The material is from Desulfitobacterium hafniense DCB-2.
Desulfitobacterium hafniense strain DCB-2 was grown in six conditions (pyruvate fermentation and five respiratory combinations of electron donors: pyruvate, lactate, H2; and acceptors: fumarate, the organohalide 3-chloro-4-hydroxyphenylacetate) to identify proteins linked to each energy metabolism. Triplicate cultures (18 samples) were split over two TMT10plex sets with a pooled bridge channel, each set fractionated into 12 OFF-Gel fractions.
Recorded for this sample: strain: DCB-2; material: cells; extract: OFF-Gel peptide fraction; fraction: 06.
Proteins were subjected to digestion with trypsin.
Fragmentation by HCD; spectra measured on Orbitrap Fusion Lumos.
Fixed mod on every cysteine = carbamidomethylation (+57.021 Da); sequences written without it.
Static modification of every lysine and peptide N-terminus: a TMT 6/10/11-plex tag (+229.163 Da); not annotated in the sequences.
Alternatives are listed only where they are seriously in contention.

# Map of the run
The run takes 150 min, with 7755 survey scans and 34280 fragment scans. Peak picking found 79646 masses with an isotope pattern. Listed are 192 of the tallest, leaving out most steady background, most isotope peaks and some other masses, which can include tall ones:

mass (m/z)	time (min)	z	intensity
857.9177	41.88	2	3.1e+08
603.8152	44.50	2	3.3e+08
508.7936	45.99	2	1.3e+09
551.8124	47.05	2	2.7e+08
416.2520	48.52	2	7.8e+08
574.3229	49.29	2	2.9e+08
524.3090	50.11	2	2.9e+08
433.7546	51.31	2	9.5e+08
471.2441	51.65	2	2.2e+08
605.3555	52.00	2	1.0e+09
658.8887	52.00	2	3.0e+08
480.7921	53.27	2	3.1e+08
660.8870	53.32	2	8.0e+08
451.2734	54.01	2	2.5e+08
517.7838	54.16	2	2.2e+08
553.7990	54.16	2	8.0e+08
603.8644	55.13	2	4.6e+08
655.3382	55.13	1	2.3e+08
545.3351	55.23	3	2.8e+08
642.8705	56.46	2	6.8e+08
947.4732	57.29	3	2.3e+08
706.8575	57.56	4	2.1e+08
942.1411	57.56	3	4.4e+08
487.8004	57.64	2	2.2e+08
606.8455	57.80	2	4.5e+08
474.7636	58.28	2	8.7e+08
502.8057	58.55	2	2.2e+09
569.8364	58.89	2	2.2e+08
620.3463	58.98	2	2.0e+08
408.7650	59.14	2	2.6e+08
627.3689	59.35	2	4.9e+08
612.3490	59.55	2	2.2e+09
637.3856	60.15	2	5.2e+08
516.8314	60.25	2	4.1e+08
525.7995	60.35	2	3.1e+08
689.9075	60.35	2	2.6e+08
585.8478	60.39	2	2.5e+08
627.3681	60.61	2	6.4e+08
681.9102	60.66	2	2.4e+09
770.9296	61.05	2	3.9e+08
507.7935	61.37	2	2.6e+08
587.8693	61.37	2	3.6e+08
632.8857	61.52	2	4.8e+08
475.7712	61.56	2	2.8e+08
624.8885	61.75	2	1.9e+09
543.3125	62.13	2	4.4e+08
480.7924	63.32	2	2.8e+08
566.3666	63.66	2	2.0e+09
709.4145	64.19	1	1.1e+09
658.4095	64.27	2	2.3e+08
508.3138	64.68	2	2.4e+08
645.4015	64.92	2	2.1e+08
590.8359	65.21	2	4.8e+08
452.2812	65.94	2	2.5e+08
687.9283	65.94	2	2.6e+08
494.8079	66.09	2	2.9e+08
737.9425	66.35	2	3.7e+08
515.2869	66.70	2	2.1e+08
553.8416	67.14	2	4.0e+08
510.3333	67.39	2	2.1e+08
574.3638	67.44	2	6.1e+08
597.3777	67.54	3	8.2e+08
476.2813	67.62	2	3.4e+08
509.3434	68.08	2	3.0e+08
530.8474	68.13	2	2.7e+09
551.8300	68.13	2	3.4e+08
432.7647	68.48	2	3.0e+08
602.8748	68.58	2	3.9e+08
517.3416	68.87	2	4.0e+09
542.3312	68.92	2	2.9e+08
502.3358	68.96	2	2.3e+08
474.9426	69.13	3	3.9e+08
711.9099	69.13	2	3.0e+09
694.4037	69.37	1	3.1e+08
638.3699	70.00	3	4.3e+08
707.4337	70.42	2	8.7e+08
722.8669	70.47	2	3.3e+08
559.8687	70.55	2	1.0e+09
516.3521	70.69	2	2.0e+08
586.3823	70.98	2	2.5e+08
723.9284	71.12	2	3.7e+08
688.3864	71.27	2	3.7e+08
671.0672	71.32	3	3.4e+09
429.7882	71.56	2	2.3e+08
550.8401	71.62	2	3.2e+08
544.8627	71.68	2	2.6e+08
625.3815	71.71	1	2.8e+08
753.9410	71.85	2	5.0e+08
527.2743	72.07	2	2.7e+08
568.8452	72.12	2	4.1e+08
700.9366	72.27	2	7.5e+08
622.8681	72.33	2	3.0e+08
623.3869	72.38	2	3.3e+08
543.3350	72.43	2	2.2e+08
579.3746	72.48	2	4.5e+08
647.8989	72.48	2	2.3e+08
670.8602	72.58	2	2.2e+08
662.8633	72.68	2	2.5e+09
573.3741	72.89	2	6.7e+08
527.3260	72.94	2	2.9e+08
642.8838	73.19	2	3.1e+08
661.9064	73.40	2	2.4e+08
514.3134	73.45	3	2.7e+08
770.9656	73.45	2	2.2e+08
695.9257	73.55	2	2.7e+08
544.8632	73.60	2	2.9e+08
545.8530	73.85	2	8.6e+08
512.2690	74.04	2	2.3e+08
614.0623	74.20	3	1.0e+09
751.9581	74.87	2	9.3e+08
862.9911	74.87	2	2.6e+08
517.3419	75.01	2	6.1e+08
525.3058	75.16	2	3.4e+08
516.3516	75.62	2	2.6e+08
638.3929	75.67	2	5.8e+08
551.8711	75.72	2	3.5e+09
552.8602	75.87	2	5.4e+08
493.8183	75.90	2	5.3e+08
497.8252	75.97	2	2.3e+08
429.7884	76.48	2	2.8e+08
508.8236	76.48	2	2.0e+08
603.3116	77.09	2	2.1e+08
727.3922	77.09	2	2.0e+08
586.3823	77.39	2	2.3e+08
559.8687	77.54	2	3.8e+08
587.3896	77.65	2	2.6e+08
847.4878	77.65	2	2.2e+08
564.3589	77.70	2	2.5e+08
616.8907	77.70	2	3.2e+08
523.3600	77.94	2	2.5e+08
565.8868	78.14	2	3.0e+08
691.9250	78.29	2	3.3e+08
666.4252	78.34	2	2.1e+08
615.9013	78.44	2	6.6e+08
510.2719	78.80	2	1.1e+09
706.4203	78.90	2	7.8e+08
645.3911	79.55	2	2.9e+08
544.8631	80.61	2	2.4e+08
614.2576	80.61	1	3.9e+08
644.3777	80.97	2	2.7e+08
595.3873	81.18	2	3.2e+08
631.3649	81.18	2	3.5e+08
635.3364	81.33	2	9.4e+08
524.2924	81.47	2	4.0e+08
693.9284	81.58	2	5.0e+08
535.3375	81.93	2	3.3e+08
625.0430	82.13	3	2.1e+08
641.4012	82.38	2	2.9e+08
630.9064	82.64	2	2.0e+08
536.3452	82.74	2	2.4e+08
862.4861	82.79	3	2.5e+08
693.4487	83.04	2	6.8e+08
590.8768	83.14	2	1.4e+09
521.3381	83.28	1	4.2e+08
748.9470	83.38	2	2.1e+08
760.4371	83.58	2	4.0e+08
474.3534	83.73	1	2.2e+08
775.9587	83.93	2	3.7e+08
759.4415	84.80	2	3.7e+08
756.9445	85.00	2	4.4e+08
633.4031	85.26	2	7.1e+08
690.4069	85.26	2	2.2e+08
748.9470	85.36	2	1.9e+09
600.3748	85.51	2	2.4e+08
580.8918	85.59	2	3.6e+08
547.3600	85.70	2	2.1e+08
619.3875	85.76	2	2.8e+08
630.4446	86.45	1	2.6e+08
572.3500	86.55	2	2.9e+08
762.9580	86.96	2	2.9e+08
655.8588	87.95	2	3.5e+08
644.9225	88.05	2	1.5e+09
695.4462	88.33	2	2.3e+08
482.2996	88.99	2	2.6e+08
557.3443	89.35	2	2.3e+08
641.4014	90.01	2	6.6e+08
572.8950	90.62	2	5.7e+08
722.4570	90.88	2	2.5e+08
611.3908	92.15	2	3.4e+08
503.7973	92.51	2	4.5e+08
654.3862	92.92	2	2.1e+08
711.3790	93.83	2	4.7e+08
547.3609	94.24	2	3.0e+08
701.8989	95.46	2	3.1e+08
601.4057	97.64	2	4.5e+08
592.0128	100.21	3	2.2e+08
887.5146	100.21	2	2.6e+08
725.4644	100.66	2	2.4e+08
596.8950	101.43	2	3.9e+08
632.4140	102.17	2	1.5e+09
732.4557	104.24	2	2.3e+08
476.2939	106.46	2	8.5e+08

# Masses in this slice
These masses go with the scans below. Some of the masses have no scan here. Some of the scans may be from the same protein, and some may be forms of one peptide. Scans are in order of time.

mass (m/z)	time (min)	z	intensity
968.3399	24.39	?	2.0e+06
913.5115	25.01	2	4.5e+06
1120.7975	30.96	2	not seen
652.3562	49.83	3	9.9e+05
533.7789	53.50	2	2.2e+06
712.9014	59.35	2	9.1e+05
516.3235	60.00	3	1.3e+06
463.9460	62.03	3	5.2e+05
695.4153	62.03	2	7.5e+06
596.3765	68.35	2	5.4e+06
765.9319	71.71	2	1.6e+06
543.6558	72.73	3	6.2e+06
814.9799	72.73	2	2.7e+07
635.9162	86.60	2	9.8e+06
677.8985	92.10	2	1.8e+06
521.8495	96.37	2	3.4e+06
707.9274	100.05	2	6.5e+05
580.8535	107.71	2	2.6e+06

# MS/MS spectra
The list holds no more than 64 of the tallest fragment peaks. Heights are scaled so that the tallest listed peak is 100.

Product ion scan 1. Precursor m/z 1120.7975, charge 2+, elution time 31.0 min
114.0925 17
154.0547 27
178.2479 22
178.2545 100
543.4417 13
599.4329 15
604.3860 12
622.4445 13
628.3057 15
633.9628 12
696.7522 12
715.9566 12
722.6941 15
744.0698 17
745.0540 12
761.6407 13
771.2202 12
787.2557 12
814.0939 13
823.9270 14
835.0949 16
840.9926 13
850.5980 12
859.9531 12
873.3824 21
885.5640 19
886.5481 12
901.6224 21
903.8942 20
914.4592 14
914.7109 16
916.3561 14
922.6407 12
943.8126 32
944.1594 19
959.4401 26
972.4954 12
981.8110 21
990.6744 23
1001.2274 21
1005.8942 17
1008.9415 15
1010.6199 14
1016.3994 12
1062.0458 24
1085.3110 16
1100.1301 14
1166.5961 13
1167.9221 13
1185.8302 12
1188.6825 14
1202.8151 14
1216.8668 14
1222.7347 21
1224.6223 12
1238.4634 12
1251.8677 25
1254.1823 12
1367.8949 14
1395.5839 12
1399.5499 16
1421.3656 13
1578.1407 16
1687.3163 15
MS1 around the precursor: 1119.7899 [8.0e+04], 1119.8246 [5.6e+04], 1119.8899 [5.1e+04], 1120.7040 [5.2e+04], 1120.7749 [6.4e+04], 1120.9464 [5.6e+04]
Assignment: not identified

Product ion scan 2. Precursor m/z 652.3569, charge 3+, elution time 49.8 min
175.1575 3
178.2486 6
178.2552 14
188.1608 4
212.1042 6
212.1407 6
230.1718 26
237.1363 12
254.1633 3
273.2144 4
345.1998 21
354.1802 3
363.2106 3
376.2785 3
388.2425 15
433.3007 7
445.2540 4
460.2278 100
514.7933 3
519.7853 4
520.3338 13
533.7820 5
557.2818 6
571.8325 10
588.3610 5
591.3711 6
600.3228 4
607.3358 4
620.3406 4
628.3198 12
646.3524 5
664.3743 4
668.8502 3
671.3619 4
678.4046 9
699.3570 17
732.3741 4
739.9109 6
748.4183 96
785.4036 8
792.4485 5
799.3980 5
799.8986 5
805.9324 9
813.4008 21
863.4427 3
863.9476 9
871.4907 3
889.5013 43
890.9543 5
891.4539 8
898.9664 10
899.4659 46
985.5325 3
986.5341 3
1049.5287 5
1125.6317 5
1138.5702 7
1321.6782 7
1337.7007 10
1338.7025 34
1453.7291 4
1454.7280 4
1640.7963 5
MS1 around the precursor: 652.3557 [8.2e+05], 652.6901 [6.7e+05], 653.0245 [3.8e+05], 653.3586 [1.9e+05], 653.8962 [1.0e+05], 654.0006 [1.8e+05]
Assignment: DDPAANPRPNSASGK
How sure: 0.99
Peak identities:
175.1575 3 unknown
178.2486 6 unknown
178.2552 14 unknown
188.1608 4 unknown
212.1042 6 int(NP)
212.1407 6 unknown
230.1718 26 cleaved tag
237.1363 12 unknown
254.1633 3 int(PR)
273.2144 4 unknown
345.1998 21 b(1)
354.1802 3 int(PAAN)
363.2106 3 unknown
376.2785 3 y(1)
388.2425 15 unknown
433.3007 7 y(2)
445.2540 4 y(7)^2
460.2278 100 b(2)
514.7933 3 y(8)-NH3^2
519.7853 4 unknown
520.3338 13 y(3)
533.7820 5 b(8)^2
557.2818 6 b(3)
571.8325 10 y(9)^2
588.3610 5 unknown
591.3711 6 y(4)
600.3228 4 a(4)
607.3358 4 int(PAANPR)
620.3406 4 y(10)-NH3^2
628.3198 12 b(4)
646.3524 5 parent-H2O^3
664.3743 4 y(11)^2
668.8502 3 unknown
671.3619 4 a(5)
678.4046 9 y(5)
699.3570 17 b(5)
732.3741 4 unknown
739.9109 6 y(13)-NH3^2
748.4183 96 y(13)^2
785.4036 8 a(6)
792.4485 5 y(6)
799.3980 5 unknown
799.8986 5 unknown
805.9324 9 y(14)^2
813.4008 21 b(6)
863.4427 3 unknown
863.9476 9 unknown
871.4907 3 y(7)-H2O
889.5013 43 y(7)
890.9543 5 unknown
891.4539 8 unknown
898.9664 10 unknown
899.4659 46 unknown
985.5325 3 unknown
986.5341 3 unknown
1049.5287 5 b(8)-NH3
1125.6317 5 y(9)-NH3
1138.5702 7 unknown
1321.6782 7 unknown
1337.7007 10 unknown
1338.7025 34 unknown
1453.7291 4 unknown
1454.7280 4 unknown
1640.7963 5 unknown

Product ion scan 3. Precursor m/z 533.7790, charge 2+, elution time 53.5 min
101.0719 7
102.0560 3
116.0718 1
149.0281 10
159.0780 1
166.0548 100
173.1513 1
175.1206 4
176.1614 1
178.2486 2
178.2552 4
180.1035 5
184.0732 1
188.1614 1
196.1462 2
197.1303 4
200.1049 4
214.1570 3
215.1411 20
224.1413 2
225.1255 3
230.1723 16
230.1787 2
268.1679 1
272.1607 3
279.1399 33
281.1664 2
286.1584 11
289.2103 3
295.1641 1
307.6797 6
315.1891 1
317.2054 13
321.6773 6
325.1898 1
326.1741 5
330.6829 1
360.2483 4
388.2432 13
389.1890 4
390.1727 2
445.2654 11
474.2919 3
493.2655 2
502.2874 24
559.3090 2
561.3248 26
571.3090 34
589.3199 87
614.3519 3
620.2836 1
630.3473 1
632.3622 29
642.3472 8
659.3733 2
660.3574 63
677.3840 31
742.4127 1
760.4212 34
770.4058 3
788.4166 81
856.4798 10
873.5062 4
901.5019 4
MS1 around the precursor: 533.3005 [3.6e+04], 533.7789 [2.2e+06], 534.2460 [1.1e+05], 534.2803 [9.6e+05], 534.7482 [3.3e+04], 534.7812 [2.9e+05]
Assignment: SAGGSAQLM[+15.9949]
How sure: 0.99
Peak identities:
101.0719 7 imm. Q
102.0560 3 y(1)-CH4SO
116.0718 1 unknown
149.0281 10 unknown
159.0780 1 int(SA)
166.0548 100 y(1)
173.1513 1 unknown
175.1206 4 unknown
176.1614 1 unknown
178.2486 2 unknown
178.2552 4 unknown
180.1035 5 unknown
184.0732 1 unknown
188.1614 1 unknown
196.1462 2 unknown
197.1303 4 unknown
200.1049 4 int(AQ)
214.1570 3 unknown
215.1411 20 y(2)-CH4SO
224.1413 2 unknown
225.1255 3 unknown
230.1723 16 cleaved tag
230.1787 2 unknown
268.1679 1 unknown
272.1607 3 unknown
279.1399 33 y(2)
281.1664 2 unknown
286.1584 11 unknown
289.2103 3 a(1)
295.1641 1 unknown
307.6797 6 unknown
315.1891 1 unknown
317.2054 13 b(1)
321.6773 6 unknown
325.1898 1 unknown
326.1741 5 unknown
330.6829 1 unknown
360.2483 4 a(2)
388.2432 13 b(2)
389.1890 4 y(3)-H2O
390.1727 2 y(3)-NH3
445.2654 11 b(3)
474.2919 3 a(4)
493.2655 2 unknown
502.2874 24 b(4)
559.3090 2 unknown
561.3248 26 a(5)
571.3090 34 b(5)-H2O
589.3199 87 b(5)
614.3519 3 unknown
620.2836 1 unknown
630.3473 1 unknown
632.3622 29 a(6)
642.3472 8 b(6)-H2O
659.3733 2 unknown
660.3574 63 b(6)
677.3840 31 unknown
742.4127 1 unknown
760.4212 34 a(7)
770.4058 3 b(7)-H2O
788.4166 81 b(7)
856.4798 10 unknown
873.5062 4 a(8)
901.5019 4 b(8)

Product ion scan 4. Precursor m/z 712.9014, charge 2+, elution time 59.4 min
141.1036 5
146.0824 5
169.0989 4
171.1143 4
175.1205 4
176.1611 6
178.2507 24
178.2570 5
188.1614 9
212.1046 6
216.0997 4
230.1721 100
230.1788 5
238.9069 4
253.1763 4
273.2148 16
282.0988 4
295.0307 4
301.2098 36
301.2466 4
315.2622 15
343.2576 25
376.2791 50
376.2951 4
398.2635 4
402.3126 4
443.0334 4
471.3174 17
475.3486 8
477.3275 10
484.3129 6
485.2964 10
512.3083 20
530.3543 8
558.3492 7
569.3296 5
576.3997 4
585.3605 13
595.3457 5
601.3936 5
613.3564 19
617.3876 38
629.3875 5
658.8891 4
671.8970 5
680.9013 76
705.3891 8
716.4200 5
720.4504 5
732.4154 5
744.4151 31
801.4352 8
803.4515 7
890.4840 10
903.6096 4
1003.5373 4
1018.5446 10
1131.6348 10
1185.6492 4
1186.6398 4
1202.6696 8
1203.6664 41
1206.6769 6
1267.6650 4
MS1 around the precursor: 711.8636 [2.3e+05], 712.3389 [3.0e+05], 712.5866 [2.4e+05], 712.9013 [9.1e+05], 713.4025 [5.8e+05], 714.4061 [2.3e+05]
Assignment: LQSADGM[+15.9949]TK
How sure: 0.95
Peak identities:
141.1036 5 unknown
146.0824 5 unknown
169.0989 4 unknown
171.1143 4 unknown
175.1205 4 unknown
176.1611 6 unknown
178.2507 24 unknown
178.2570 5 unknown
188.1614 9 unknown
212.1046 6 unknown
216.0997 4 unknown
230.1721 100 cleaved tag
230.1788 5 unknown
238.9069 4 unknown
253.1763 4 unknown
273.2148 16 unknown
282.0988 4 unknown
295.0307 4 unknown
301.2098 36 unknown
301.2466 4 unknown
315.2622 15 a(1)
343.2576 25 b(1)
376.2791 50 y(1)
376.2951 4 unknown
398.2635 4 unknown
402.3126 4 unknown
443.0334 4 unknown
471.3174 17 b(2)
475.3486 8 unknown
477.3275 10 y(2)
484.3129 6 unknown
485.2964 10 unknown
512.3083 20 unknown
530.3543 8 a(3)
558.3492 7 b(3)
569.3296 5 unknown
576.3997 4 unknown
585.3605 13 unknown
595.3457 5 unknown
601.3936 5 a(4)
613.3564 19 unknown
617.3876 38 y(4)-CH4SO
629.3875 5 b(4)
658.8891 4 unknown
671.8970 5 unknown
680.9013 76 parent-CH4SO^2
705.3891 8 unknown
716.4200 5 a(5)
720.4504 5 unknown
732.4154 5 y(5)-CH4SO
744.4151 31 b(5)
801.4352 8 b(6)
803.4515 7 y(6)-CH4SO
890.4840 10 y(7)-CH4SO
903.6096 4 unknown
1003.5373 4 unknown
1018.5446 10 y(8)-CH4SO
1131.6348 10 unknown
1185.6492 4 unknown
1186.6398 4 unknown
1202.6696 8 unknown
1203.6664 41 unknown
1206.6769 6 unknown
1267.6650 4 unknown

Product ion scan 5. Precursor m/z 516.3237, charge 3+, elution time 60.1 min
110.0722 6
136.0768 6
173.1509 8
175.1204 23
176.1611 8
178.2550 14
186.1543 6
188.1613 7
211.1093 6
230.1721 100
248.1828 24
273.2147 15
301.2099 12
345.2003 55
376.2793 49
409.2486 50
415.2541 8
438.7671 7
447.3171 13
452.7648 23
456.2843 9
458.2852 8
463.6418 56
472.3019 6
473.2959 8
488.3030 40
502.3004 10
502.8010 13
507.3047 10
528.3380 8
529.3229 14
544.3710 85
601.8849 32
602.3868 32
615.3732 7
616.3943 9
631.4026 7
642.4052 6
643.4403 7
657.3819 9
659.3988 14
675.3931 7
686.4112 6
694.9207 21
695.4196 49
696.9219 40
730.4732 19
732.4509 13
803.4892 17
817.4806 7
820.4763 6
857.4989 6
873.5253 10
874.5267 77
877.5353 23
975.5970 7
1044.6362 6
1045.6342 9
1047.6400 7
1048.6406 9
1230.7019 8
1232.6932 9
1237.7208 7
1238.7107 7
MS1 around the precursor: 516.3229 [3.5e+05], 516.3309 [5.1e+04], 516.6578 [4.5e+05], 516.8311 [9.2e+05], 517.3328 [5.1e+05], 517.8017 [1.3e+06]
Assignment: N[+0.9840]KDSVPAK
How sure: 0.99
Peak identities:
110.0722 6 unknown
136.0768 6 unknown
173.1509 8 unknown
175.1204 23 unknown
176.1611 8 unknown
178.2550 14 unknown
186.1543 6 unknown
188.1613 7 unknown
211.1093 6 unknown
230.1721 100 cleaved tag
248.1828 24 unknown
273.2147 15 unknown
301.2099 12 unknown
345.2003 55 b(1)
376.2793 49 y(1)
409.2486 50 b(3)^2
415.2541 8 unknown
438.7671 7 unknown
447.3171 13 y(2)
452.7648 23 b(4)^2
456.2843 9 unknown
458.2852 8 unknown
463.6418 56 unknown
472.3019 6 unknown
473.2959 8 unknown
488.3030 40 unknown
502.3004 10 b(5)^2
502.8010 13 unknown
507.3047 10 unknown
528.3380 8 unknown
529.3229 14 unknown
544.3710 85 y(3)
601.8849 32 y(7)^2
602.3868 32 y(7)^2+i
615.3732 7 unknown
616.3943 9 unknown
631.4026 7 unknown
642.4052 6 unknown
643.4403 7 y(4)
657.3819 9 unknown
659.3988 14 int(KDSV)
675.3931 7 unknown
686.4112 6 unknown
694.9207 21 unknown
695.4196 49 unknown
696.9219 40 unknown
730.4732 19 y(5)
732.4509 13 unknown
803.4892 17 unknown
817.4806 7 unknown
820.4763 6 unknown
857.4989 6 unknown
873.5253 10 unknown
874.5267 77 unknown
877.5353 23 unknown
975.5970 7 unknown
1044.6362 6 unknown
1045.6342 9 unknown
1047.6400 7 unknown
1048.6406 9 unknown
1230.7019 8 unknown
1232.6932 9 unknown
1237.7208 7 unknown
1238.7107 7 unknown

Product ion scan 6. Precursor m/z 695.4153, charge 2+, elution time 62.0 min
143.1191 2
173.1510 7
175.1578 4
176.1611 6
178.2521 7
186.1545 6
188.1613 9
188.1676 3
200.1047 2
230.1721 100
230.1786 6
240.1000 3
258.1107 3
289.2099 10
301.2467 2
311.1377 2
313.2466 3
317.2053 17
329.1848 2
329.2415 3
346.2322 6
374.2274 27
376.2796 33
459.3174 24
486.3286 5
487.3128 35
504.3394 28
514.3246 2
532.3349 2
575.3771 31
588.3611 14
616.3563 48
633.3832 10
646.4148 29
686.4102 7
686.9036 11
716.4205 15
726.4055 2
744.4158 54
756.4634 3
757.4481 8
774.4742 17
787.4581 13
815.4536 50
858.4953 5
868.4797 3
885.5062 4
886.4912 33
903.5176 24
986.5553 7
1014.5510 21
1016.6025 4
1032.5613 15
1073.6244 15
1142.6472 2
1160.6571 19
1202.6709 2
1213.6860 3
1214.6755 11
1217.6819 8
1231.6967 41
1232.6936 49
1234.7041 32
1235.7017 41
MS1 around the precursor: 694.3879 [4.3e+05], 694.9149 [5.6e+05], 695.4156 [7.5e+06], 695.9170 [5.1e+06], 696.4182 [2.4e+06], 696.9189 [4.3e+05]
Assignment: SGLEQAAQK
How sure: 0.99
Peak identities:
143.1191 2 unknown
173.1510 7 unknown
175.1578 4 unknown
176.1611 6 unknown
178.2521 7 unknown
186.1545 6 unknown
188.1613 9 unknown
188.1676 3 unknown
200.1047 2 int(QA)
230.1721 100 cleaved tag
230.1786 6 unknown
240.1000 3 int(EQ-H2O)
258.1107 3 int(EQ)
289.2099 10 a(1)
301.2467 2 unknown
311.1377 2 unknown
313.2466 3 unknown
317.2053 17 b(1)
329.1848 2 unknown
329.2415 3 unknown
346.2322 6 a(2)
374.2274 27 b(2)
376.2796 33 y(1)
459.3174 24 a(3)
486.3286 5 y(2)-H2O
487.3128 35 b(3)
504.3394 28 y(2)
514.3246 2 unknown
532.3349 2 unknown
575.3771 31 y(3)
588.3611 14 a(4)
616.3563 48 b(4)
633.3832 10 unknown
646.4148 29 y(4)
686.4102 7 parent-H2O^2
686.9036 11 parent-NH3^2
716.4205 15 a(5)
726.4055 2 b(5)-H2O
744.4158 54 b(5)
756.4634 3 unknown
757.4481 8 y(5)-NH3
774.4742 17 y(5)
787.4581 13 a(6)
815.4536 50 b(6)
858.4953 5 a(7)
868.4797 3 b(7)-H2O
885.5062 4 y(6)-H2O
886.4912 33 b(7)
903.5176 24 y(6)
986.5553 7 a(8)
1014.5510 21 b(8)
1016.6025 4 y(7)
1032.5613 15 unknown
1073.6244 15 y(8)
1142.6472 2 unknown
1160.6571 19 unknown
1202.6709 2 unknown
1213.6860 3 unknown
1214.6755 11 unknown
1217.6819 8 unknown
1231.6967 41 unknown
1232.6936 49 unknown
1234.7041 32 unknown
1235.7017 41 unknown

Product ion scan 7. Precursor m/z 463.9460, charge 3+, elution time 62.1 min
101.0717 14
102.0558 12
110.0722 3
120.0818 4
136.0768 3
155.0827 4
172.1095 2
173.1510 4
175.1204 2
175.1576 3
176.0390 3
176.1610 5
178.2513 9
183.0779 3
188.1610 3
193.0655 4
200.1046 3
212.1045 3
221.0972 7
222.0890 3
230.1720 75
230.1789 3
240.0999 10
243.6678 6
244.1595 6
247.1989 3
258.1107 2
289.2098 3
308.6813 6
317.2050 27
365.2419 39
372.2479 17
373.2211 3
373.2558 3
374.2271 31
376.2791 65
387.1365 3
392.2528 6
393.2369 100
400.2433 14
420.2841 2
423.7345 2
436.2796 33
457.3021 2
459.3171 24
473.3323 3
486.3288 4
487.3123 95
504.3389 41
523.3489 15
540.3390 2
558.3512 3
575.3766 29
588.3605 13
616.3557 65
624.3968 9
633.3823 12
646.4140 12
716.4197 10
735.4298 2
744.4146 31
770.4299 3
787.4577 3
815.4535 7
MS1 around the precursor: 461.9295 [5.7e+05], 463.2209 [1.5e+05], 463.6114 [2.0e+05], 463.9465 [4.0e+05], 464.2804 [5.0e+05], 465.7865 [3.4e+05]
The same neutral mass as scan 6, at another charge and at about the same time. Recurring here: scan 6's b(3), b(4), b(5), b(6), y(1), y(2), y(3) and y(4).
Assignment: SGLEQAAQK
How sure: 0.99
Peak identities:
101.0717 14 imm. Q
102.0558 12 imm. E
110.0722 3 unknown
120.0818 4 unknown
136.0768 3 unknown
155.0827 4 unknown
172.1095 2 int(QA-CO)
173.1510 4 unknown
175.1204 2 unknown
175.1576 3 unknown
176.0390 3 unknown
176.1610 5 unknown
178.2513 9 unknown
183.0779 3 unknown
188.1610 3 unknown
193.0655 4 unknown
200.1046 3 int(QA)
212.1045 3 unknown
221.0972 7 unknown
222.0890 3 unknown
230.1720 75 cleaved tag
230.1789 3 unknown
240.0999 10 int(EQ-H2O)
243.6678 6 unknown
244.1595 6 y(2)-NH3^2
247.1989 3 unknown
258.1107 2 int(EQ)
289.2098 3 a(1)
308.6813 6 unknown
317.2050 27 b(1)
365.2419 39 unknown
372.2479 17 unknown
373.2211 3 unknown
373.2558 3 unknown
374.2271 31 b(2)
376.2791 65 y(1)
387.1365 3 unknown
392.2528 6 unknown
393.2369 100 unknown
400.2433 14 unknown
420.2841 2 unknown
423.7345 2 unknown
436.2796 33 unknown
457.3021 2 unknown
459.3171 24 a(3)
473.3323 3 unknown
486.3288 4 y(2)-H2O
487.3123 95 b(3)
504.3389 41 y(2)
523.3489 15 unknown
540.3390 2 unknown
558.3512 3 y(3)-NH3
575.3766 29 y(3)
588.3605 13 a(4)
616.3557 65 b(4)
624.3968 9 unknown
633.3823 12 unknown
646.4140 12 y(4)
716.4197 10 a(5)
735.4298 2 unknown
744.4146 31 b(5)
770.4299 3 unknown
787.4577 3 a(6)
815.4535 7 b(6)

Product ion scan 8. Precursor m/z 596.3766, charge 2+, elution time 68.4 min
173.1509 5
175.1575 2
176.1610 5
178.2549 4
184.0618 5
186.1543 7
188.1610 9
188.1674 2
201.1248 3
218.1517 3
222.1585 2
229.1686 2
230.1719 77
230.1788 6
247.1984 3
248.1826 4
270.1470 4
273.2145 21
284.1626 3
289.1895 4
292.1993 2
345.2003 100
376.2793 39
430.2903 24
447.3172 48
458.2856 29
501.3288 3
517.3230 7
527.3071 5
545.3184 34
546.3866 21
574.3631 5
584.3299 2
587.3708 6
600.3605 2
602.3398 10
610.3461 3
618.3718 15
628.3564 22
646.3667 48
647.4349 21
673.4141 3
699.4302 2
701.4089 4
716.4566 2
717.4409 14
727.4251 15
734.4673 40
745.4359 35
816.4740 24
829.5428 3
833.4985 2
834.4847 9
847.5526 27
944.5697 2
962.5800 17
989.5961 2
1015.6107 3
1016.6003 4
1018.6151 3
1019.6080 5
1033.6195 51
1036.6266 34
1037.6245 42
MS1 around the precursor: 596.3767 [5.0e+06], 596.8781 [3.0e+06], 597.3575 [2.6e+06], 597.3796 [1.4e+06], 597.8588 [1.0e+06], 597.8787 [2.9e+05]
Assignment: DISTVAK
How sure: 0.99
Peak identities:
173.1509 5 unknown
175.1575 2 unknown
176.1610 5 unknown
178.2549 4 unknown
184.0618 5 unknown
186.1543 7 unknown
188.1610 9 unknown
188.1674 2 unknown
201.1248 3 int(IS)
218.1517 3 unknown
222.1585 2 unknown
229.1686 2 unknown
230.1719 77 cleaved tag
230.1788 6 unknown
247.1984 3 unknown
248.1826 4 unknown
270.1470 4 unknown
273.2145 21 unknown
284.1626 3 unknown
289.1895 4 unknown
292.1993 2 unknown
345.2003 100 b(1)
376.2793 39 y(1)
430.2903 24 a(2)
447.3172 48 y(2)
458.2856 29 b(2)
501.3288 3 unknown
517.3230 7 a(3)
527.3071 5 b(3)-H2O
545.3184 34 b(3)
546.3866 21 y(3)
574.3631 5 unknown
584.3299 2 unknown
587.3708 6 parent-H2O^2
600.3605 2 unknown
602.3398 10 unknown
610.3461 3 unknown
618.3718 15 a(4)
628.3564 22 b(4)-H2O
646.3667 48 b(4)
647.4349 21 y(4)
673.4141 3 unknown
699.4302 2 unknown
701.4089 4 unknown
716.4566 2 y(5)-H2O
717.4409 14 y(5)-NH3
727.4251 15 b(5)-H2O
734.4673 40 y(5)
745.4359 35 b(5)
816.4740 24 b(6)
829.5428 3 y(6)-H2O
833.4985 2 unknown
834.4847 9 unknown
847.5526 27 y(6)
944.5697 2 unknown
962.5800 17 unknown
989.5961 2 unknown
1015.6107 3 unknown
1016.6003 4 unknown
1018.6151 3 unknown
1019.6080 5 unknown
1033.6195 51 unknown
1036.6266 34 unknown
1037.6245 42 unknown

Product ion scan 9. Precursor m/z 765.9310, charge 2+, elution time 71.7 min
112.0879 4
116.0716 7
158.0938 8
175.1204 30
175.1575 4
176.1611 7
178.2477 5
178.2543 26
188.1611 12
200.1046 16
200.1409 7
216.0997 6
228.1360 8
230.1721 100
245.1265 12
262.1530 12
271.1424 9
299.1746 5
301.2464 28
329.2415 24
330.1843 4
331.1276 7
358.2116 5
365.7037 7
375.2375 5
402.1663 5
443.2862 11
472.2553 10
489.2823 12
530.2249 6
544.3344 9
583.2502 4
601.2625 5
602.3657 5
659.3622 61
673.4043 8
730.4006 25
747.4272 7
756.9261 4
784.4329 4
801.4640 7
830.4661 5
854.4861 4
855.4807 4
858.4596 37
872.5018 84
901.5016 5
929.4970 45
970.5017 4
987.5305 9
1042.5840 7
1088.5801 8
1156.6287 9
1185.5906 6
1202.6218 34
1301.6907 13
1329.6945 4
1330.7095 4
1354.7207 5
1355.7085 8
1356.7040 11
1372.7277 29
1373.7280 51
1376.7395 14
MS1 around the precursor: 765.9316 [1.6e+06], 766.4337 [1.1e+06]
Assignment: VNTDAQAINLSR
How sure: 0.99
Peak identities:
112.0879 4 imm. R-NH3
116.0716 7 unknown
158.0938 8 y(1)-NH3
175.1204 30 y(1)
175.1575 4 unknown
176.1611 7 unknown
178.2477 5 unknown
178.2543 26 unknown
188.1611 12 unknown
200.1046 16 int(AQ)
200.1409 7 int(IN-CO)
216.0997 6 int(NT)
228.1360 8 int(IN)
230.1721 100 cleaved tag
245.1265 12 y(2)-NH3
262.1530 12 y(2)
271.1424 9 int(AQA)
299.1746 5 int(AIN)
301.2464 28 a(1)
329.2415 24 b(1)
330.1843 4 unknown
331.1276 7 int(NTD)
358.2116 5 y(3)-NH3
365.7037 7 unknown
375.2375 5 y(3)
402.1663 5 int(NTDA)
443.2862 11 b(2)
472.2553 10 y(4)-NH3
489.2823 12 y(4)
530.2249 6 unknown
544.3344 9 b(3)
583.2502 4 unknown
601.2625 5 unknown
602.3657 5 y(5)
659.3622 61 b(4)
673.4043 8 y(6)
730.4006 25 b(5)
747.4272 7 unknown
756.9261 4 parent-H2O^2
784.4329 4 y(7)-NH3
801.4640 7 y(7)
830.4661 5 a(6)
854.4861 4 y(8)-H2O
855.4807 4 y(8)-NH3
858.4596 37 b(6)
872.5018 84 y(8)
901.5016 5 a(7)
929.4970 45 b(7)
970.5017 4 y(9)-NH3
987.5305 9 y(9)
1042.5840 7 b(8)
1088.5801 8 y(10)
1156.6287 9 b(9)
1185.5906 6 y(11)-NH3
1202.6218 34 y(11)
1301.6907 13 unknown
1329.6945 4 unknown
1330.7095 4 unknown
1354.7207 5 unknown
1355.7085 8 unknown
1356.7040 11 unknown
1372.7277 29 unknown
1373.7280 51 unknown
1376.7395 14 unknown

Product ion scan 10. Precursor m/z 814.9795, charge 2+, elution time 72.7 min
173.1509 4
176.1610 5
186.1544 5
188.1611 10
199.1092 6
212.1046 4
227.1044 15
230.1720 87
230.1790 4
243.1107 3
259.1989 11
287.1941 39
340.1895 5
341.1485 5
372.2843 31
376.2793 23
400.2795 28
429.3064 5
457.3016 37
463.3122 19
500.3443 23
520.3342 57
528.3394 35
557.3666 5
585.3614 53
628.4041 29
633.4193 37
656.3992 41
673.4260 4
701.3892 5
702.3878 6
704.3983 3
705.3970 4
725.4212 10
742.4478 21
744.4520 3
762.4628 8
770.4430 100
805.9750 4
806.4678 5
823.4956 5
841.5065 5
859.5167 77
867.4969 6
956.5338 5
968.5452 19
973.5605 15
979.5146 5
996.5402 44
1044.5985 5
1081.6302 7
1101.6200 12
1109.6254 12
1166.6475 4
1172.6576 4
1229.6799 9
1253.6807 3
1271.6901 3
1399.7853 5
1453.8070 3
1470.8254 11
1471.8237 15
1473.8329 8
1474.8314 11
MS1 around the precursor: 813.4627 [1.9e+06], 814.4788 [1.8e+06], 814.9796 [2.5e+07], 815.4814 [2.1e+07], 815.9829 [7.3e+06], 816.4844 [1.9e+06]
Assignment: GLGAGANPEIGSK
How sure: 0.99
Peak identities:
173.1509 4 unknown
176.1610 5 unknown
186.1544 5 unknown
188.1611 10 unknown
199.1092 6 int(PE-CO)
212.1046 4 int(NP)
227.1044 15 int(PE)
230.1720 87 cleaved tag
230.1790 4 unknown
243.1107 3 int(GAN)
259.1989 11 a(1)
287.1941 39 b(1)
340.1895 5 int(PEI)
341.1485 5 int(NPE)
372.2843 31 a(2)
376.2793 23 y(1)
400.2795 28 b(2)
429.3064 5 a(3)
457.3016 37 b(3)
463.3122 19 y(2)
500.3443 23 a(4)
520.3342 57 y(3)
528.3394 35 b(4)
557.3666 5 a(5)
585.3614 53 b(5)
628.4041 29 a(6)
633.4193 37 y(4)
656.3992 41 b(6)
673.4260 4 unknown
701.3892 5 unknown
702.3878 6 unknown
704.3983 3 unknown
705.3970 4 unknown
725.4212 10 unknown
742.4478 21 a(7)
744.4520 3 y(5)-H2O
762.4628 8 y(5)
770.4430 100 b(7)
805.9750 4 parent-H2O^2
806.4678 5 parent-NH3^2
823.4956 5 unknown
841.5065 5 y(6)-H2O
859.5167 77 y(6)
867.4969 6 b(8)
956.5338 5 y(7)-NH3
968.5452 19 a(9)
973.5605 15 y(7)
979.5146 5 b(9)-NH3
996.5402 44 b(9)
1044.5985 5 y(8)
1081.6302 7 a(10)
1101.6200 12 y(9)
1109.6254 12 b(10)
1166.6475 4 b(11)
1172.6576 4 y(10)
1229.6799 9 y(11)
1253.6807 3 b(12)
1271.6901 3 unknown
1399.7853 5 unknown
1453.8070 3 unknown
1470.8254 11 unknown
1471.8237 15 unknown
1473.8329 8 unknown
1474.8314 11 unknown

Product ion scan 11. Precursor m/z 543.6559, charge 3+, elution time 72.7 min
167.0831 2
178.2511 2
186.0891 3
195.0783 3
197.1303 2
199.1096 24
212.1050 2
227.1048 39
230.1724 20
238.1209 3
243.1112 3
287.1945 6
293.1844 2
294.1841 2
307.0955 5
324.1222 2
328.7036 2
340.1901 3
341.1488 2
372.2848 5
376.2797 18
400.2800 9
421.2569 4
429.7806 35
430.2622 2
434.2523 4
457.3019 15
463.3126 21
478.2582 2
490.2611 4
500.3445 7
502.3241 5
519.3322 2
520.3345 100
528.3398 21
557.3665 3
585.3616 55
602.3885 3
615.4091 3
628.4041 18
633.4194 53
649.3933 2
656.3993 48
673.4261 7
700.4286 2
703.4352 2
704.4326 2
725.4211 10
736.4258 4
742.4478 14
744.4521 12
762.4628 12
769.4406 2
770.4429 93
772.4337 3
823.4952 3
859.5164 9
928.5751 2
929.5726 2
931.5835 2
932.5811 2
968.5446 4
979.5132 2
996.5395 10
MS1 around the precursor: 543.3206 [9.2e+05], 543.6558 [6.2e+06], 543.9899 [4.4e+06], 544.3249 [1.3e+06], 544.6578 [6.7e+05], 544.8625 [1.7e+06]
The same neutral mass as scan 10, in a different charge state and at about the same time. The peaks in common include that scan's b(7), b(9), y(1), y(2), y(3), y(4), y(5) and y(6).
Assignment: GLGAGANPEIGSK
How sure: 0.99
Peak identities:
167.0831 2 unknown
178.2511 2 unknown
186.0891 3 int(AN)
195.0783 3 unknown
197.1303 2 unknown
199.1096 24 int(PE-CO)
212.1050 2 int(NP)
227.1048 39 int(PE)
230.1724 20 cleaved tag
238.1209 3 unknown
243.1112 3 int(GAN)
287.1945 6 b(1)
293.1844 2 unknown
294.1841 2 unknown
307.0955 5 unknown
324.1222 2 unknown
328.7036 2 unknown
340.1901 3 int(PEI)
341.1488 2 int(NPE)
372.2848 5 a(2)
376.2797 18 y(1)
400.2800 9 b(2)
421.2569 4 y(6)-H2O^2
429.7806 35 unknown
430.2622 2 y(6)^2
434.2523 4 unknown
457.3019 15 b(3)
463.3126 21 y(2)
478.2582 2 unknown
490.2611 4 unknown
500.3445 7 a(4)
502.3241 5 y(3)-H2O
519.3322 2 unknown
520.3345 100 y(3)
528.3398 21 b(4)
557.3665 3 a(5)
585.3616 55 b(5)
602.3885 3 unknown
615.4091 3 y(4)-H2O
628.4041 18 a(6)
633.4194 53 y(4)
649.3933 2 unknown
656.3993 48 b(6)
673.4261 7 unknown
700.4286 2 unknown
703.4352 2 unknown
704.4326 2 unknown
725.4211 10 unknown
736.4258 4 unknown
742.4478 14 a(7)
744.4521 12 y(5)-H2O
762.4628 12 y(5)
769.4406 2 unknown
770.4429 93 b(7)
772.4337 3 unknown
823.4952 3 unknown
859.5164 9 y(6)
928.5751 2 unknown
929.5726 2 unknown
931.5835 2 unknown
932.5811 2 unknown
968.5446 4 a(9)
979.5132 2 b(9)-NH3
996.5395 10 b(9)

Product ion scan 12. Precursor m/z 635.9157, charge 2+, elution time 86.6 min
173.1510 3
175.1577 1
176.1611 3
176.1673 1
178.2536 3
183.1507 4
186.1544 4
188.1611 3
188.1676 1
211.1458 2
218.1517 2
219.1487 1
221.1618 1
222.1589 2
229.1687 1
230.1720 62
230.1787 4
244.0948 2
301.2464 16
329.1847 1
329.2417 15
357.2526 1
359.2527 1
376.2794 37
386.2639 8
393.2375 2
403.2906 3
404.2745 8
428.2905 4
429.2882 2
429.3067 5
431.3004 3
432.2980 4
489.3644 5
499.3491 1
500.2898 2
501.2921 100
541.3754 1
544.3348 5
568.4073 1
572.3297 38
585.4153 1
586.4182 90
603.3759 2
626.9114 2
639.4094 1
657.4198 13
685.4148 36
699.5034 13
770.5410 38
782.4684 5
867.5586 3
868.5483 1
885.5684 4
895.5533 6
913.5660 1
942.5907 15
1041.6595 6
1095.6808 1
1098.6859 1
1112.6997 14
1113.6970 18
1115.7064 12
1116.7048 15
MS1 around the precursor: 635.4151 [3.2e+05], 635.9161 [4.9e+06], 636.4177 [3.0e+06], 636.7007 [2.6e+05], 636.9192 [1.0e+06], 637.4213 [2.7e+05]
Assignment: VGN[+0.9840]ALPIK
How sure: 0.99
Peak identities:
173.1510 3 unknown
175.1577 1 unknown
176.1611 3 unknown
176.1673 1 unknown
178.2536 3 unknown
183.1507 4 int(LP-CO)
186.1544 4 unknown
188.1611 3 unknown
188.1676 1 unknown
211.1458 2 int(LP)
218.1517 2 unknown
219.1487 1 unknown
221.1618 1 unknown
222.1589 2 unknown
229.1687 1 unknown
230.1720 62 cleaved tag
230.1787 4 unknown
244.0948 2 int(GN[+0.9840]A)
301.2464 16 a(1)
329.1847 1 unknown
329.2417 15 b(1)
357.2526 1 unknown
359.2527 1 y(1)-NH3
376.2794 37 y(1)
386.2639 8 b(2)
393.2375 2 unknown
403.2906 3 unknown
404.2745 8 unknown
428.2905 4 unknown
429.2882 2 unknown
429.3067 5 unknown
431.3004 3 unknown
432.2980 4 unknown
489.3644 5 y(2)
499.3491 1 unknown
500.2898 2 unknown
501.2921 100 b(3)
541.3754 1 unknown
544.3348 5 a(4)
568.4073 1 y(3)-H2O
572.3297 38 b(4)
585.4153 1 unknown
586.4182 90 y(3)
603.3759 2 unknown
626.9114 2 parent-H2O^2
639.4094 1 unknown
657.4198 13 a(5)
685.4148 36 b(5)
699.5034 13 y(4)
770.5410 38 y(5)
782.4684 5 b(6)
867.5586 3 a(7)
868.5483 1 y(6)-NH3
885.5684 4 y(6)
895.5533 6 b(7)
913.5660 1 unknown
942.5907 15 y(7)
1041.6595 6 unknown
1095.6808 1 unknown
1098.6859 1 unknown
1112.6997 14 unknown
1113.6970 18 unknown
1115.7064 12 unknown
1116.7048 15 unknown

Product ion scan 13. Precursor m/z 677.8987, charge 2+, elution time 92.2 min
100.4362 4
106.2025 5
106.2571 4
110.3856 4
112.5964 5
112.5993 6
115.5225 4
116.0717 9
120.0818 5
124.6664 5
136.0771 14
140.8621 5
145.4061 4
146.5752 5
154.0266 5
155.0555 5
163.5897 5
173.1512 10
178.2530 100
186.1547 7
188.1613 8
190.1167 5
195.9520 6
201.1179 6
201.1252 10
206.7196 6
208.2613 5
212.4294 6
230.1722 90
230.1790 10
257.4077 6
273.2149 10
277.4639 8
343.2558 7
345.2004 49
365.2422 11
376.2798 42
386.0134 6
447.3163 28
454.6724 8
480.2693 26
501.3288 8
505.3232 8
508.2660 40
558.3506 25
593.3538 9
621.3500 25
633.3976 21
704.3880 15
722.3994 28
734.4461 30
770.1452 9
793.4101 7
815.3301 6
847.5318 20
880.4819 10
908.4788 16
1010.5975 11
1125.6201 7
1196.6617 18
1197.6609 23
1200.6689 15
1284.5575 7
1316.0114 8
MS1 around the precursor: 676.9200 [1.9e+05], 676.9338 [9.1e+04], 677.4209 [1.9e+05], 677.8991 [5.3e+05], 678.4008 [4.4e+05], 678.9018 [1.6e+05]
Assignment: DYLTWAK
How sure: 0.99
Peak identities:
100.4362 4 unknown
106.2025 5 unknown
106.2571 4 unknown
110.3856 4 unknown
112.5964 5 unknown
112.5993 6 unknown
115.5225 4 unknown
116.0717 9 unknown
120.0818 5 unknown
124.6664 5 unknown
136.0771 14 imm. Y
140.8621 5 unknown
145.4061 4 unknown
146.5752 5 unknown
154.0266 5 unknown
155.0555 5 unknown
163.5897 5 unknown
173.1512 10 unknown
178.2530 100 unknown
186.1547 7 unknown
188.1613 8 unknown
190.1167 5 unknown
195.9520 6 unknown
201.1179 6 unknown
201.1252 10 unknown
206.7196 6 unknown
208.2613 5 unknown
212.4294 6 unknown
230.1722 90 cleaved tag
230.1790 10 unknown
257.4077 6 unknown
273.2149 10 unknown
277.4639 8 unknown
343.2558 7 unknown
345.2004 49 b(1)
365.2422 11 unknown
376.2798 42 y(1)
386.0134 6 unknown
447.3163 28 y(2)
454.6724 8 unknown
480.2693 26 a(2)
501.3288 8 unknown
505.3232 8 unknown
508.2660 40 b(2)
558.3506 25 unknown
593.3538 9 a(3)
621.3500 25 b(3)
633.3976 21 y(3)
704.3880 15 b(4)-H2O
722.3994 28 b(4)
734.4461 30 y(4)
770.1452 9 unknown
793.4101 7 unknown
815.3301 6 unknown
847.5318 20 y(5)
880.4819 10 a(5)
908.4788 16 b(5)
1010.5975 11 y(6)
1125.6201 7 unknown
1196.6617 18 unknown
1197.6609 23 unknown
1200.6689 15 unknown
1284.5575 7 unknown
1316.0114 8 unknown

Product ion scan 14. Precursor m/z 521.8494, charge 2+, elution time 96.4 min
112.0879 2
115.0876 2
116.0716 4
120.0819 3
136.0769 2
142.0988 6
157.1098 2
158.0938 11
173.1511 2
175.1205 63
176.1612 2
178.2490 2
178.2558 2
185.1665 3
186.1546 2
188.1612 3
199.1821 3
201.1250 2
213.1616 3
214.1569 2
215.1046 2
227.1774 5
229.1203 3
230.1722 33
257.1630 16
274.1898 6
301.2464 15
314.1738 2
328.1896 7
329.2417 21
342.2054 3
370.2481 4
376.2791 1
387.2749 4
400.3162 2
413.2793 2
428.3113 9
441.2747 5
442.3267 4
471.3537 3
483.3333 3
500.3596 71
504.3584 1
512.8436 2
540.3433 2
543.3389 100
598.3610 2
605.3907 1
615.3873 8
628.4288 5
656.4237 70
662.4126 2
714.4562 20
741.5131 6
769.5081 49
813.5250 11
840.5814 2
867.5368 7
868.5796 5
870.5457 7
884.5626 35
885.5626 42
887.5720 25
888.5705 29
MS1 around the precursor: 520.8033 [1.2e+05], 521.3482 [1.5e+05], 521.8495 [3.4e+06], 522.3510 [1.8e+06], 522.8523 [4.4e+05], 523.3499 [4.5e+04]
Assignment: VVDLLVR
How sure: 0.99
Peak identities:
112.0879 2 imm. R-NH3
115.0876 2 unknown
116.0716 4 unknown
120.0819 3 unknown
136.0769 2 unknown
142.0988 6 unknown
157.1098 2 y(1)-H2O
158.0938 11 y(1)-NH3
173.1511 2 unknown
175.1205 63 y(1)
176.1612 2 unknown
178.2490 2 unknown
178.2558 2 unknown
185.1665 3 int(LV-CO)
186.1546 2 unknown
188.1612 3 unknown
199.1821 3 int(LL-CO)
201.1250 2 int(DL-CO)
213.1616 3 int(LV)
214.1569 2 unknown
215.1046 2 int(VD)
227.1774 5 int(LL)
229.1203 3 int(DL)
230.1722 33 cleaved tag
257.1630 16 y(2)-NH3
274.1898 6 y(2)
301.2464 15 a(1)
314.1738 2 unknown
328.1896 7 int(VDL)
329.2417 21 b(1)
342.2054 3 int(DLL)
370.2481 4 y(3)-NH3
376.2791 1 unknown
387.2749 4 y(3)
400.3162 2 a(2)
413.2793 2 unknown
428.3113 9 b(2)
441.2747 5 int(VDLL)
442.3267 4 unknown
471.3537 3 unknown
483.3333 3 y(4)-NH3
500.3596 71 y(4)
504.3584 1 unknown
512.8436 2 parent-H2O^2
540.3433 2 unknown
543.3389 100 b(3)
598.3610 2 y(5)-NH3
605.3907 1 unknown
615.3873 8 y(5)
628.4288 5 a(4)
656.4237 70 b(4)
662.4126 2 unknown
714.4562 20 y(6)
741.5131 6 a(5)
769.5081 49 b(5)
813.5250 11 unknown
840.5814 2 a(6)
867.5368 7 unknown
868.5796 5 b(6)
870.5457 7 unknown
884.5626 35 unknown
885.5626 42 unknown
887.5720 25 unknown
888.5705 29 unknown

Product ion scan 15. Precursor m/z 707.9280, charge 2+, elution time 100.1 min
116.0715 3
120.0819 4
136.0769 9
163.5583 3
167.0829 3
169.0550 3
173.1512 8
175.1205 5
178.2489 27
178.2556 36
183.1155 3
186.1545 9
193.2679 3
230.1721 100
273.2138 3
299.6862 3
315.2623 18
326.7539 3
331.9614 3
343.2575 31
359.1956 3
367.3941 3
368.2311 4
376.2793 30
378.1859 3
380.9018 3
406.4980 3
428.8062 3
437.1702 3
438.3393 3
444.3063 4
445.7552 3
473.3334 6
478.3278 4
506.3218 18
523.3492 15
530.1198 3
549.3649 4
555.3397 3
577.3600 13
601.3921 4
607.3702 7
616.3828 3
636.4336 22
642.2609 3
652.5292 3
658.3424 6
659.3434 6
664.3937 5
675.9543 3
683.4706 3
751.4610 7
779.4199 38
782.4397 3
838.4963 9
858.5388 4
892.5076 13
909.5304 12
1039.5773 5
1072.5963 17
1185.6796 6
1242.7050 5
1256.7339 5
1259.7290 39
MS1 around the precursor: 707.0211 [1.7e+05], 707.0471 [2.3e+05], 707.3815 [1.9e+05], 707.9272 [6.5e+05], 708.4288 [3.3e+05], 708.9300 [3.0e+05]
Assignment: LYASDLFK
How sure: 0.99
Peak identities:
116.0715 3 unknown
120.0819 4 imm. F
136.0769 9 imm. Y
163.5583 3 unknown
167.0829 3 unknown
169.0550 3 unknown
173.1512 8 unknown
175.1205 5 unknown
178.2489 27 unknown
178.2556 36 unknown
183.1155 3 unknown
186.1545 9 unknown
193.2679 3 unknown
230.1721 100 cleaved tag
273.2138 3 unknown
299.6862 3 unknown
315.2623 18 a(1)
326.7539 3 unknown
331.9614 3 unknown
343.2575 31 b(1)
359.1956 3 unknown
367.3941 3 unknown
368.2311 4 unknown
376.2793 30 y(1)
378.1859 3 unknown
380.9018 3 unknown
406.4980 3 unknown
428.8062 3 unknown
437.1702 3 int(YASD)
438.3393 3 unknown
444.3063 4 unknown
445.7552 3 unknown
473.3334 6 unknown
478.3278 4 a(2)
506.3218 18 b(2)
523.3492 15 y(2)
530.1198 3 unknown
549.3649 4 a(3)
555.3397 3 unknown
577.3600 13 b(3)
601.3921 4 unknown
607.3702 7 unknown
616.3828 3 unknown
636.4336 22 y(3)
642.2609 3 unknown
652.5292 3 unknown
658.3424 6 unknown
659.3434 6 unknown
664.3937 5 b(4)
675.9543 3 unknown
683.4706 3 unknown
751.4610 7 y(4)
779.4199 38 b(5)
782.4397 3 unknown
838.4963 9 y(5)
858.5388 4 unknown
892.5076 13 b(6)
909.5304 12 y(6)
1039.5773 5 b(7)
1072.5963 17 y(7)
1185.6796 6 unknown
1242.7050 5 unknown
1256.7339 5 unknown
1259.7290 39 unknown

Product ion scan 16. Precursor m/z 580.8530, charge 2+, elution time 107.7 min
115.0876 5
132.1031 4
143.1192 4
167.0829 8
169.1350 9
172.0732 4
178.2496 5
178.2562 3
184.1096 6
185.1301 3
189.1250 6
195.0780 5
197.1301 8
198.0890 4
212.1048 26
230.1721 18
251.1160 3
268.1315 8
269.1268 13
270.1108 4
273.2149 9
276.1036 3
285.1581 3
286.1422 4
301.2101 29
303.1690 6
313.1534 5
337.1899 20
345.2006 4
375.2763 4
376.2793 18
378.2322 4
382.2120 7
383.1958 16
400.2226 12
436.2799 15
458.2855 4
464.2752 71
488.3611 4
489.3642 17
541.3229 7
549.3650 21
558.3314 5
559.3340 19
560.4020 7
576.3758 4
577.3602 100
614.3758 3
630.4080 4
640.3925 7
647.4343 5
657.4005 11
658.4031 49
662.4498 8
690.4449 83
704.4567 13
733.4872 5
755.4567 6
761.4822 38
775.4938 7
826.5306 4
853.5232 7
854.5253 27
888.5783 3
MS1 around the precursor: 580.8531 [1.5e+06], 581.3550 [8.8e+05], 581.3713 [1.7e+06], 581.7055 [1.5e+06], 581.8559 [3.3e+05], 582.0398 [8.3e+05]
Assignment: AYILAPNGL
How sure: 0.99
Peak identities:
115.0876 5 unknown
132.1031 4 y(1)
143.1192 4 unknown
167.0829 8 unknown
169.1350 9 unknown
172.0732 4 int(NG)
178.2496 5 unknown
178.2562 3 unknown
184.1096 6 int(PN-CO)
185.1301 3 int(LA)
189.1250 6 y(2)
195.0780 5 unknown
197.1301 8 unknown
198.0890 4 unknown
212.1048 26 int(PN)
230.1721 18 cleaved tag
251.1160 3 unknown
268.1315 8 unknown
269.1268 13 int(PNG)
270.1108 4 unknown
273.2149 9 a(1)
276.1036 3 unknown
285.1581 3 y(3)-H2O
286.1422 4 y(3)-NH3
301.2101 29 b(1)
303.1690 6 y(3)
313.1534 5 unknown
337.1899 20 unknown
345.2006 4 unknown
375.2763 4 unknown
376.2793 18 unknown
378.2322 4 unknown
382.2120 7 y(4)-H2O
383.1958 16 y(4)-NH3
400.2226 12 y(4)
436.2799 15 a(2)
458.2855 4 unknown
464.2752 71 b(2)
488.3611 4 unknown
489.3642 17 unknown
541.3229 7 unknown
549.3650 21 a(3)
558.3314 5 unknown
559.3340 19 unknown
560.4020 7 unknown
576.3758 4 unknown
577.3602 100 b(3)
614.3758 3 unknown
630.4080 4 unknown
640.3925 7 unknown
647.4343 5 unknown
657.4005 11 unknown
658.4031 49 unknown
662.4498 8 a(4)
690.4449 83 b(4)
704.4567 13 unknown
733.4872 5 a(5)
755.4567 6 unknown
761.4822 38 b(5)
775.4938 7 unknown
826.5306 4 unknown
853.5232 7 unknown
854.5253 27 unknown
888.5783 3 unknown

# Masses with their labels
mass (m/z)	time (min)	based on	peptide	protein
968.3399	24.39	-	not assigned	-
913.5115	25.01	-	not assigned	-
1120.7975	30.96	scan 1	not assigned	-
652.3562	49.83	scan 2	DDPAANPRPNSASGK	Molybdopterin oxidoreductase (B8FR75)
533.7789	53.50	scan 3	SAGGSAQLM[+15.9949]	rplB
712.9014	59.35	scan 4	LQSADGM[+15.9949]TK	a variant or close relative of Molybdopterin oxidoreductase (B8FR75)
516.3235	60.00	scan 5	N[+0.9840]KDSVPAK	rplB
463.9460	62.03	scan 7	SGLEQAAQK	Riboflavin biosynthesis protein (B8FR02)
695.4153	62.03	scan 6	SGLEQAAQK	Riboflavin biosynthesis protein (B8FR02)
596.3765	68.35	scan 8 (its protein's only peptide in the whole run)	DISTVAK	YbaK/prolyl-tRNA synthetase associated region (B8FUM5) (rests on one peptide)
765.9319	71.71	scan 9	VNTDAQAINLSR	ftsZ
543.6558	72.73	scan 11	GLGAGANPEIGSK	ftsZ
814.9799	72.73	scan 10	GLGAGANPEIGSK	ftsZ
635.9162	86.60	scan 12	VGN[+0.9840]ALPIK	rplB
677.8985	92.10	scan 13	DYLTWAK	Putative restriction endonuclease domain-containing protein (B8FYH5)
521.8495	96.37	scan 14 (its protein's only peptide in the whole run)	VVDLLVR	rqcH (rests on one peptide)
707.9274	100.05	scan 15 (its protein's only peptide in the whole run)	LYASDLFK	ATPase (B8FYY0) (rests on one peptide)
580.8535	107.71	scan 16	AYILAPNGL	rplB

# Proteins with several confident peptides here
- Scans 2 and 4: 2 peptides of Molybdopterin oxidoreductase (Dhaf_1950, B8FR75) or of its close relatives.
- Scans 3, 5, 12 and 16: 4 peptides of Large ribosomal subunit protein uL2 (rplB, B8G1W9). These scans cover residues 70-77, 102-110, 126-133 and 157-165 of its 276 residues.
- Scans 9, 10 and 11: 2 peptides of Cell division protein FtsZ (ftsZ, B8FT51). These scans cover residues 43-54 and 68-80 of its 353 residues.